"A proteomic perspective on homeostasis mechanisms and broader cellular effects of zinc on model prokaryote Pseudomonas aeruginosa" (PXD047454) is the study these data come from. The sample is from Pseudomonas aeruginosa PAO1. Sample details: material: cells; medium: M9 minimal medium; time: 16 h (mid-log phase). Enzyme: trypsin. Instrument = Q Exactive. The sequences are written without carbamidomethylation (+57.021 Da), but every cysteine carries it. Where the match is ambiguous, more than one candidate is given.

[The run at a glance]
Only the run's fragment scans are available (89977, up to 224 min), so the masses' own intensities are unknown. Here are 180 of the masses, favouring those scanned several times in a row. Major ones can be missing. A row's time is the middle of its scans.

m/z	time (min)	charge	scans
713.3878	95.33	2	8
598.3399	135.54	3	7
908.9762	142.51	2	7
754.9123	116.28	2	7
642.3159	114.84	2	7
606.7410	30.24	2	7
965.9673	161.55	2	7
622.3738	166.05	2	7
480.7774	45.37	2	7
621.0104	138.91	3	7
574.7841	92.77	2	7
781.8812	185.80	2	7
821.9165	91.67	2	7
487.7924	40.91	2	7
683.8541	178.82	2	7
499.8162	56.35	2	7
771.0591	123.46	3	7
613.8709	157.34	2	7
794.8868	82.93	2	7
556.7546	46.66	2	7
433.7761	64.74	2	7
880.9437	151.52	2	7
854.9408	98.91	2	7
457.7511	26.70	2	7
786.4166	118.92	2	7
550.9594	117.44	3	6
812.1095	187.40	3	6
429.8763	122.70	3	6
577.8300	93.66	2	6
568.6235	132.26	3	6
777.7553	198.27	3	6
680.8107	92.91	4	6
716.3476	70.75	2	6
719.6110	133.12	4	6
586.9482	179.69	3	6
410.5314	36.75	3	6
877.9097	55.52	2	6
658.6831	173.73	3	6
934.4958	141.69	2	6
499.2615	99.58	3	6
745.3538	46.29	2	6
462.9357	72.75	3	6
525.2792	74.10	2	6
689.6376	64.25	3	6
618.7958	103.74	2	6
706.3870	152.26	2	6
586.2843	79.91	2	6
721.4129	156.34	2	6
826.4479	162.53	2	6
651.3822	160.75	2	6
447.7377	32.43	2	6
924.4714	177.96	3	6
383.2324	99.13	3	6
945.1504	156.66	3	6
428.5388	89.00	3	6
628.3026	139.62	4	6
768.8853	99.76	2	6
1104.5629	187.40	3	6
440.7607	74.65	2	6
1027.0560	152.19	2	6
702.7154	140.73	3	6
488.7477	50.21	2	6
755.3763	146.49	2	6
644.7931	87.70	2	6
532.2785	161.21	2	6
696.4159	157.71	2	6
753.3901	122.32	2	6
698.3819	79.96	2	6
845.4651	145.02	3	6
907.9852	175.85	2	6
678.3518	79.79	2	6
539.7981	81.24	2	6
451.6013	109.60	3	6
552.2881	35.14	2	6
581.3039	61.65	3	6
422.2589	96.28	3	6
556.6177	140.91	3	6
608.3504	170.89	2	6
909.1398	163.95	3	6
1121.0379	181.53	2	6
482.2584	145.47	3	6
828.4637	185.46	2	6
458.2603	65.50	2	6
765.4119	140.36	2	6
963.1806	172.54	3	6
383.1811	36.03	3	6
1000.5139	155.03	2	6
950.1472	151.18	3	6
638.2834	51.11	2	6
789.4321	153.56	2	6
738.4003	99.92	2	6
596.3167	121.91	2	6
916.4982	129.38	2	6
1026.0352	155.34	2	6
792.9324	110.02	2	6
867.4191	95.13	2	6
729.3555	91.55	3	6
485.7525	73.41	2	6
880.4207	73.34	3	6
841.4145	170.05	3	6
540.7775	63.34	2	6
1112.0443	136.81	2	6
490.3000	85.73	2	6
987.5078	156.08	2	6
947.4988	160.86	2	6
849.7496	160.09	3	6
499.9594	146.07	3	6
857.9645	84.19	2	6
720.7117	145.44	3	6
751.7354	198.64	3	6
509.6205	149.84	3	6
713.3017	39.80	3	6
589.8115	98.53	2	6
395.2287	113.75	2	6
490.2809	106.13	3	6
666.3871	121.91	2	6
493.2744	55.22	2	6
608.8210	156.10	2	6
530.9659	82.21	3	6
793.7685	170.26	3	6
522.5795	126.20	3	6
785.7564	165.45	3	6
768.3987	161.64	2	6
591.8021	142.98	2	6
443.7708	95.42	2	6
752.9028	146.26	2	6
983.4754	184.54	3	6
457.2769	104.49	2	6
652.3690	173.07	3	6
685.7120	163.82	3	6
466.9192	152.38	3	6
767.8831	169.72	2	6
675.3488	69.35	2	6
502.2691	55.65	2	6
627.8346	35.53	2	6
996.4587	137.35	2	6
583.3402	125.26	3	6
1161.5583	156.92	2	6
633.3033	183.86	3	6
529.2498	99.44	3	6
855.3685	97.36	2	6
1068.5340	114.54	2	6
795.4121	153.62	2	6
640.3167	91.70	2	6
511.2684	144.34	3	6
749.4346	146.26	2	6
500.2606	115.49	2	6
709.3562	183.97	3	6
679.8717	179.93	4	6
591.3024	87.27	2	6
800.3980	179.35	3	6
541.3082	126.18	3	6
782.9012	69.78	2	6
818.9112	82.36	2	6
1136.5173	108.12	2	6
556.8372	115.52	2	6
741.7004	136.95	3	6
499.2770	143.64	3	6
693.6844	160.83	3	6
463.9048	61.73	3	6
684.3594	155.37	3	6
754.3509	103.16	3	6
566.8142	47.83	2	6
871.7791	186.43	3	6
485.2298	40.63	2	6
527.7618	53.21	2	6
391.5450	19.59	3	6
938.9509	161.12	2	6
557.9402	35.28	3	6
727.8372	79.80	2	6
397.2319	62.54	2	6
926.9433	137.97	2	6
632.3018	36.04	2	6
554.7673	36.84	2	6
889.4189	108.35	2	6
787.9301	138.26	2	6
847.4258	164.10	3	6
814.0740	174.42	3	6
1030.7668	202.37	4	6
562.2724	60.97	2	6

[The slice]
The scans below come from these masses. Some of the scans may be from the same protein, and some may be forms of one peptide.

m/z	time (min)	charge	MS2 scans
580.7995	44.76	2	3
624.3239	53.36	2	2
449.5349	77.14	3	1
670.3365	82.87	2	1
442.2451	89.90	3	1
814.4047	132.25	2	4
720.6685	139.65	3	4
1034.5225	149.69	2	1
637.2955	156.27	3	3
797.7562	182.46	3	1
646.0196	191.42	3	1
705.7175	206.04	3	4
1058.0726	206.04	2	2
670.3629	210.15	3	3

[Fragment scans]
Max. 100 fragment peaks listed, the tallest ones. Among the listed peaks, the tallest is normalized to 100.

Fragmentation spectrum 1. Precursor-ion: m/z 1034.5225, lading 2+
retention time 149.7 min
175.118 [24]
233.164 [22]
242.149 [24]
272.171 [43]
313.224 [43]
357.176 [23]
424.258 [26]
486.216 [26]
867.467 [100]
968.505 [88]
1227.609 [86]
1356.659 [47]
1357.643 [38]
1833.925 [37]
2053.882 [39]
Marked peaks:
175.118  y1 +R
272.171  y2 +P
867.467  y8
968.505  y9 +T
1227.609  y11 +CV
1356.659  y12 +E
242.149  b3 +LAG
357.176  int AGVE
Leading candidate: LAGVEEIECVTPDLNGVPR, probability 90%

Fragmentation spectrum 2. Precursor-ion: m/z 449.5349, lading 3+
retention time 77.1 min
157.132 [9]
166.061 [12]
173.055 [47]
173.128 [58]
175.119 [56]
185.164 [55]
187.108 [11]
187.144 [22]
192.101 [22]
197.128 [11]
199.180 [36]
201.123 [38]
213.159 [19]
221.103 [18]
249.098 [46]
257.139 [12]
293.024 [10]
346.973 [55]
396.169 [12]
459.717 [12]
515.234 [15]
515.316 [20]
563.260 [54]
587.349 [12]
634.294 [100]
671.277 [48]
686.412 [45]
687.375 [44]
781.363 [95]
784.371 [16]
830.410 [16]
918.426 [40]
Marked peaks:
175.119  y1 +R
563.260  y4 +DCL
634.294  y5 +A
781.363  y6 +F
918.426  y7 +H
459.717  y7++
173.055  b2 +DG
515.234  y8-NH3++
Leading candidate: DGGAQHFADCLR, probability 99%

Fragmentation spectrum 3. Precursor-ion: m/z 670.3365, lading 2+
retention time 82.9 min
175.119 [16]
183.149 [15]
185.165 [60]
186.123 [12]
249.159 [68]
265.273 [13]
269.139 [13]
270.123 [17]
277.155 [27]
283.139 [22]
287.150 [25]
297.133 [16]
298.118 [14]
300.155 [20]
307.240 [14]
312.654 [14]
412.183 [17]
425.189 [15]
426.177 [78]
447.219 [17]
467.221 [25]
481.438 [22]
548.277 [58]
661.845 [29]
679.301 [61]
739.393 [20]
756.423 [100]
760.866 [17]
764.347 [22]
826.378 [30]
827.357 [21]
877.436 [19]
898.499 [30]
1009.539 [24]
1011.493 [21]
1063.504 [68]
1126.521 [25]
Marked peaks: no ion series assigned
Leading candidate: no confident match

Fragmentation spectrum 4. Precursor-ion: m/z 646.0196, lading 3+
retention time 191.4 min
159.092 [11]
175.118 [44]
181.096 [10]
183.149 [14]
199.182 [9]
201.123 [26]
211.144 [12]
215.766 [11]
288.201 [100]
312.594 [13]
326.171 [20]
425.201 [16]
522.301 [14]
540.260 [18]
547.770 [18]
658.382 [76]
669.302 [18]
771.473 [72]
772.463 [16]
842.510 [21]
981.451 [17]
Marked peaks:
175.118  y1 +R
288.201  y2 +L
658.382  y6
771.473  y7 +I
842.510  y8 +A
211.144  b2 +PL
326.171  b3 +D
540.260  b5 +VD
669.302  b6 +E
981.451  b9 +PTN
183.149  a2
Leading candidate: PLDVDEPTNLAIAIADLR, probability 99%

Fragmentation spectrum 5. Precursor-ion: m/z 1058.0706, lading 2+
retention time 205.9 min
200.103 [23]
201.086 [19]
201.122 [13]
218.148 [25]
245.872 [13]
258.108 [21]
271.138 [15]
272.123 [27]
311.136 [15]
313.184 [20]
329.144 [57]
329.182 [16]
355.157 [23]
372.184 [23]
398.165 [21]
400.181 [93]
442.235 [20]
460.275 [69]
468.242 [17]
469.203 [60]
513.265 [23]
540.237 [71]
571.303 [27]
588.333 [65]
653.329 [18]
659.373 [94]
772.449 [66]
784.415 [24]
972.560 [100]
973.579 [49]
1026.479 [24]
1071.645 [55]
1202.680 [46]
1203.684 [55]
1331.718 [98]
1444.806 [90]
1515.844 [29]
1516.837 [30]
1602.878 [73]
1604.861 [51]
Marked peaks:
218.148  y2 +AK
460.275  y4 +LE
588.333  y5 +Q
659.373  y6 +A
772.449  y7 +L
972.560  y9 +SL
1071.645  y10 +V
1202.680  y11 +M
1331.718  y12 +E
1444.806  y13 +L
1515.844  y14 +A
1602.878  y15 +S
258.108  b3 +GAE
329.144  b4 +A
400.181  b5 +A
513.265  b6 +L
784.415  b9 +SAL
201.122  y2-NH3
329.182  y3-H2O
571.303  y5-NH3
311.136  b4-H2O
653.329  b8-H2O
1026.479  b11-H2O
372.184  a5
200.103  int AQ
201.086  int AE
272.123  int AEA
313.184  int LAQ
1203.684  y11 isotope
1516.837  y14 isotope
Leading candidate: GAEAALSALEMVSLLAQLEAK, probability 99%

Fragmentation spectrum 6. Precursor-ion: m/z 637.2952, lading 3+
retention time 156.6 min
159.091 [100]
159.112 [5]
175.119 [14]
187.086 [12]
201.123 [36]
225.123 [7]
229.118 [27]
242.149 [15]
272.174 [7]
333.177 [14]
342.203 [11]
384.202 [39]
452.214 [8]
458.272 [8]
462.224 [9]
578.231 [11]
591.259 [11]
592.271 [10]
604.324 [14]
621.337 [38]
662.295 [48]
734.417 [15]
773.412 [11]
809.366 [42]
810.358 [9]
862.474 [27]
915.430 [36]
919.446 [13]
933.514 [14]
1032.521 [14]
Marked peaks:
333.177  y3 +GEK
462.224  y4 +E
591.259  y5 +E
662.295  y6 +A
809.366  y7 +F
384.202  b3 +FVH
915.430  b8
159.091  immonium W
Leading candidate: FVHPDTFAWFAEEGEK, probability 90%
Probable second peptide in the scan: DLLAQLYSPVR, 2+, precursor 637.86. Ions: y1 175.119, b2 229.118, b3 342.203, y4 458.272, y5 621.337, y6 734.417, y7 862.474, y8 933.514

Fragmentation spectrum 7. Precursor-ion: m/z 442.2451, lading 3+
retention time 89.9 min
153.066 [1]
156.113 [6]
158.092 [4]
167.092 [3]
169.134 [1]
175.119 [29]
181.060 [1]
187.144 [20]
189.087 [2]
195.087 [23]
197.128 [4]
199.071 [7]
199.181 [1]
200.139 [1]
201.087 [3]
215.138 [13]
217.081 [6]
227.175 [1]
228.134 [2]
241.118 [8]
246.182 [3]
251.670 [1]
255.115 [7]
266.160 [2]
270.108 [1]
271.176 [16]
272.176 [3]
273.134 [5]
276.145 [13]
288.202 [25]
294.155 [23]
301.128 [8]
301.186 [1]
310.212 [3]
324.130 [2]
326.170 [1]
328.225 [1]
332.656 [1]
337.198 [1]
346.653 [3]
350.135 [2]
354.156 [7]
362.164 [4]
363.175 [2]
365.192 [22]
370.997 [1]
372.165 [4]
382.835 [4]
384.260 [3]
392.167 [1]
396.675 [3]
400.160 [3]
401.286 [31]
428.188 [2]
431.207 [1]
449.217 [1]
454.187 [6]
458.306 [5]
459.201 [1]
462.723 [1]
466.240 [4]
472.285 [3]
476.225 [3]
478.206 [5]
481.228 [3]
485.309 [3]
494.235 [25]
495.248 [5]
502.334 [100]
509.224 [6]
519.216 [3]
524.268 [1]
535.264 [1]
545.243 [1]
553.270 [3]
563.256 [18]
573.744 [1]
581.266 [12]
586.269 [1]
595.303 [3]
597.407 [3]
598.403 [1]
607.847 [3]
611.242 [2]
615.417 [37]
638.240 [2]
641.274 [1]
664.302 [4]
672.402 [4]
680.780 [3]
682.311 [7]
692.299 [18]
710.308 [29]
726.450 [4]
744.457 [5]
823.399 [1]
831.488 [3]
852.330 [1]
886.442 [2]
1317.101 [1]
Marked peaks:
175.119  y1 +R
288.202  y2 +I
401.286  y3 +I
502.334  y4 +T
251.670  y4++
615.417  y5 +I
744.457  y6 +E
831.488  y7 +S
195.087  b2 +HG
294.155  b3 +V
365.192  b4 +A
494.235  b5 +E
581.266  b6 +S
710.308  b7 +E
823.399  b8 +I
462.723  b9++ +T
158.092  y1-NH3
271.176  y2-NH3
384.260  y3-NH3
485.309  y4-NH3
597.407  y5-H2O
726.450  y6-H2O
276.145  b3-H2O
476.225  b5-H2O
563.256  b6-H2O
692.299  b7-H2O
346.653  b7-H2O++
167.092  a2
266.160  a3
337.198  a4
466.240  a5
553.270  a6
682.311  a7
187.144  int IT-CO
189.087  int ES-CO
197.128  int IT-H2O
199.071  int ES-H2O
199.181  int II-CO
201.087  int AE
215.138  int IT
217.081  int ES
227.175  int II
228.134  int GVA
310.212  int ITI-H2O
328.225  int ITI
Leading candidate: HGVAESEITIIR, probability 99%

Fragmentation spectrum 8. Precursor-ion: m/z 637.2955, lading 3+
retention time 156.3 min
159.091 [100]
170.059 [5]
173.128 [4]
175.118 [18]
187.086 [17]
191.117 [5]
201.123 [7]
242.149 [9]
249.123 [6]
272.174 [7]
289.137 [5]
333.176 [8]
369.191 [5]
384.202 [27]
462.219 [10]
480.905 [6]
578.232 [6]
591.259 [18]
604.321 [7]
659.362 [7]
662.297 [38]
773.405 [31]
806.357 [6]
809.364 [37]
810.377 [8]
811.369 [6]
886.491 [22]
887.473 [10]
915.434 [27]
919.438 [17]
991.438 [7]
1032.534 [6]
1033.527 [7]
Same precursor as scan 6 and at about the same time. Recurring here: scan 6's b3, b8, y3, y4, y5, y6 and y7.
Marked peaks:
333.176  y3 +GEK
462.219  y4 +E
591.259  y5 +E
662.297  y6 +A
809.364  y7 +F
384.202  b3 +FVH
915.434  b8
249.123  int TF
159.091  immonium W
Leading candidate: FVHPDTFAWFAEEGEK, probability 90%

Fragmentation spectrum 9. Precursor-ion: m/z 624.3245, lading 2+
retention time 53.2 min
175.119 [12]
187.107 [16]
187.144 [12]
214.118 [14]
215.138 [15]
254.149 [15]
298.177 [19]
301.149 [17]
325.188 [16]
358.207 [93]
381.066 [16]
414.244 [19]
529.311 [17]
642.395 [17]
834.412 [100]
Marked peaks:
358.207  y4
834.412  y8
214.118  b3 +AAA
301.149  b4 +S
187.107  y2-NH3
Leading candidate: AAASLAQNYPGGK, probability 90%

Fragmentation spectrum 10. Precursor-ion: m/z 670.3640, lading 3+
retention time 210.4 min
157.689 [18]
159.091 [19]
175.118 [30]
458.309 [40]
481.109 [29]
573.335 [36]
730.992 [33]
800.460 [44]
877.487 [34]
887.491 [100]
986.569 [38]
Marked peaks:
175.118  y1 +R
458.309  y4 +ALV
573.335  y5 +D
800.460  y8 +GAV
887.491  y9 +S
986.569  y10 +V
Leading candidate: FNSFVVESLVSGAVDALVR, probability 90%

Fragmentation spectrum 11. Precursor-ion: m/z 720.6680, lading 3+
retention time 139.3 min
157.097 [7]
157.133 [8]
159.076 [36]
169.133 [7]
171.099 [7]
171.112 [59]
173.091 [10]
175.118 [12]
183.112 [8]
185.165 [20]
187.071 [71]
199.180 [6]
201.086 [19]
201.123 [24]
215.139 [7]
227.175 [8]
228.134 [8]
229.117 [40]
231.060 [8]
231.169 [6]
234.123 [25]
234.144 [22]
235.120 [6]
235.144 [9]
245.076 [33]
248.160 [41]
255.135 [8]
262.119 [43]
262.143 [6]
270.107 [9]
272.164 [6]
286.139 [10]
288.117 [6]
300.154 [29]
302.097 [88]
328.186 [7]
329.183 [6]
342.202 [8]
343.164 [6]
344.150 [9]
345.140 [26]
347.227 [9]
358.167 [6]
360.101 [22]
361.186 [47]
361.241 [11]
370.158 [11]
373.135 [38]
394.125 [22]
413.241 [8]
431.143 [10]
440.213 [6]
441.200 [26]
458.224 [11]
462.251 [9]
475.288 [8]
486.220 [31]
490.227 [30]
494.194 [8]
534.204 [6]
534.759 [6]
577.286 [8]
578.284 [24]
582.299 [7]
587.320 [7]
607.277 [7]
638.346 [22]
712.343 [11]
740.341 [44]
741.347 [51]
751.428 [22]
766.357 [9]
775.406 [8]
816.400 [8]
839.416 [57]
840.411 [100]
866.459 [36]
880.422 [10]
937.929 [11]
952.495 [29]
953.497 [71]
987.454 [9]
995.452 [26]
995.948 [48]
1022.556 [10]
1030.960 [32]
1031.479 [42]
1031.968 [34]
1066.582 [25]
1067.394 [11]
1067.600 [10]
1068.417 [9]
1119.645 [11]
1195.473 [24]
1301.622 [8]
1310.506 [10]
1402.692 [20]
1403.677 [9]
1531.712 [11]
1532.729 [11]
Marked peaks: no ion series assigned
Leading candidate: unknown
Seems to contain ions of: GEDALIVYDDLSK, 2+, precursor 719.36. Ions: b2 187.071, y2 234.144, b3 302.097, y3 347.227, b4 373.135, b5 486.220, y5 577.286, y6 740.341, y7 839.416, y8 952.495

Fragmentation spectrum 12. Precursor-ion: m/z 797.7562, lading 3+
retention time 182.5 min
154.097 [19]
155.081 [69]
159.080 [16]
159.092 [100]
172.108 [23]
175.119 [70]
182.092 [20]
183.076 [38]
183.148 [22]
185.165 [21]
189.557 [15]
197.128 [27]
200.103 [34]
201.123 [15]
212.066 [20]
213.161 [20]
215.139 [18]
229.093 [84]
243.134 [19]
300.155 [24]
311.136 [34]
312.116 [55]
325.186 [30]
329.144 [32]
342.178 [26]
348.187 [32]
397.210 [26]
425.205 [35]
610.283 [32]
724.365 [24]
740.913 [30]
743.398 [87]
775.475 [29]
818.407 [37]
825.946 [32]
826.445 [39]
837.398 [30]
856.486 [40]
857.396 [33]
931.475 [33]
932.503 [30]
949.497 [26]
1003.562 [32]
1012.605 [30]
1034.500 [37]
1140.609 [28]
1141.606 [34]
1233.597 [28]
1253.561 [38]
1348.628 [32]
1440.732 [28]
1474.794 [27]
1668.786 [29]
Marked peaks:
348.187  y3 +SNK
743.398  y7
856.486  y8 +I
1003.562  y9 +F
1140.609  y10 +H
1440.732  y12 +NW
825.946  y14++ +PL
200.103  b2 +QA
329.144  b3 +E
931.475  y16-NH3++
182.092  b2-H2O
183.076  b2-NH3
311.136  b3-H2O
312.116  b3-NH3
425.205  b4-NH3
610.283  b6-H2O
949.497  b17-H2O++
172.108  a2
155.081  int GP
215.139  int EL-CO
243.134  int EL
300.155  int LAD
325.186  int PLN
397.210  int ADLP
159.092  immonium W
826.445  y14++ isotope
1141.606  y10 isotope
Leading candidate: QAELADLPLNWHFIGPIQSNK, probability 90%

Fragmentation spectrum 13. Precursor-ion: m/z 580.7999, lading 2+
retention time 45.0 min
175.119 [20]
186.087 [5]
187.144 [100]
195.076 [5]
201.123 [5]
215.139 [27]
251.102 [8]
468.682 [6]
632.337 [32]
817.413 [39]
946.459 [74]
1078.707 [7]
Marked peaks:
175.119  y1 +R
632.337  y6
817.413  y8 +GQ
946.459  y9 +E
215.139  b2 +TI
187.144  a2
186.087  int GQ
201.123  int SL
Leading candidate: TIEGQGSLAER, probability 90%

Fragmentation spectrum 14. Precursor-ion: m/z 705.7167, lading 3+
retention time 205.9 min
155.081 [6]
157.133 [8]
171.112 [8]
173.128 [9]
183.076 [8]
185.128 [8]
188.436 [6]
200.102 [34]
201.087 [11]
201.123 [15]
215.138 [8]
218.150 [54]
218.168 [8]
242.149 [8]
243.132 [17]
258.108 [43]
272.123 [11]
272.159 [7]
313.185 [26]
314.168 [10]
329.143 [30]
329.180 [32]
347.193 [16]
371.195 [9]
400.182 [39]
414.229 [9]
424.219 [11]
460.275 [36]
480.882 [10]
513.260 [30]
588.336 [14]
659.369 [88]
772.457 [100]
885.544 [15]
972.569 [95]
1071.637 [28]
The same neutral mass as scan 5, in a different charge state and at about the same time. Shared peaks include scan 5's b6, y2, y4, y5, y6, y7, y9 and y10.
Marked peaks:
218.150  y2 +AK
347.193  y3 +E
460.275  y4 +L
588.336  y5 +Q
659.369  y6 +A
772.457  y7 +L
885.544  y8 +L
972.569  y9 +S
1071.637  y10 +V
258.108  b3 +GAE
329.143  b4 +A
400.182  b5 +A
513.260  b6 +L
201.123  y2-NH3
329.180  y3-H2O
157.133  int AL-CO
183.076  int AE-H2O
185.128  int AL
200.102  int AQ
201.087  int AE
215.138  int LE-CO
242.149  int QL
243.132  int LE
272.123  int AEA
272.159  int ALS
313.185  int LAQ
314.168  int ALE
Leading candidate: GAEAALSALEMVSLLAQLEAK, probability 99%

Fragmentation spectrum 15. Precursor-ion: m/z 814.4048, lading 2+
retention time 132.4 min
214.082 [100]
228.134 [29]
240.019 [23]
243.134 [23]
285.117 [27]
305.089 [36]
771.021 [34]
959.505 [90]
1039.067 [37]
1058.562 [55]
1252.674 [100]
Marked peaks:
1252.674  y12
305.089  b3 +SGC
Leading candidate: SGCAPEDLPALAEAVK, probability 60%

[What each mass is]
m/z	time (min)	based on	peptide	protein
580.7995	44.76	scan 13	TIEGQGSLAER	GS catalytic domain-containing protein (A0A3M5EFU7)
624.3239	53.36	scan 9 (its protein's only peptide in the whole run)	AAASLAQNYPGGK	pbpG (rests on one peptide)
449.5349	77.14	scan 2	DGGAQHFADCLR	lipA
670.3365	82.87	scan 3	unassigned	-
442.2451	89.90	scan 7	HGVAESEITIIR	ribH
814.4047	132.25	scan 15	SGCAPEDLPALAEAVK (uncertain)	PA0394, if the peptide is right
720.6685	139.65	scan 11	unassigned	-
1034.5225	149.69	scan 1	LAGVEEIECVTPDLNGVPR	GS catalytic domain-containing protein (A0A3M5EFU7)
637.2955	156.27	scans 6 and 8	FVHPDTFAWFAEEGEK	lipA
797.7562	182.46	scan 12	QAELADLPLNWHFIGPIQSNK	PA0394
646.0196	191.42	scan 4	PLDVDEPTNLAIAIADLR	lipA
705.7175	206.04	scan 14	GAEAALSALEMVSLLAQLEAK	ribH
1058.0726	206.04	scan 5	GAEAALSALEMVSLLAQLEAK	ribH
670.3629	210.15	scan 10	FNSFVVESLVSGAVDALVR	ribH

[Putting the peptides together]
- Scans 1 and 13: 2 peptides of GS catalytic domain-containing protein (ALP65_03404, A0A3M5EFU7). These scans cover residues 2-31 of its 378 residues.
- Scans 2, 4, 6 and 8: 3 peptides of Lipoyl synthase (lipA, Q9HX25). These scans cover residues 116-133, 149-160 and 284-299 of its 327 residues.
- Scans 5, 7, 10 and 14: 3 peptides of 6,7-dimethyl-8-ribityllumazine synthase (ribH, Q9HWX5). These scans cover residues 24-54 and 138-158 of its 158 residues.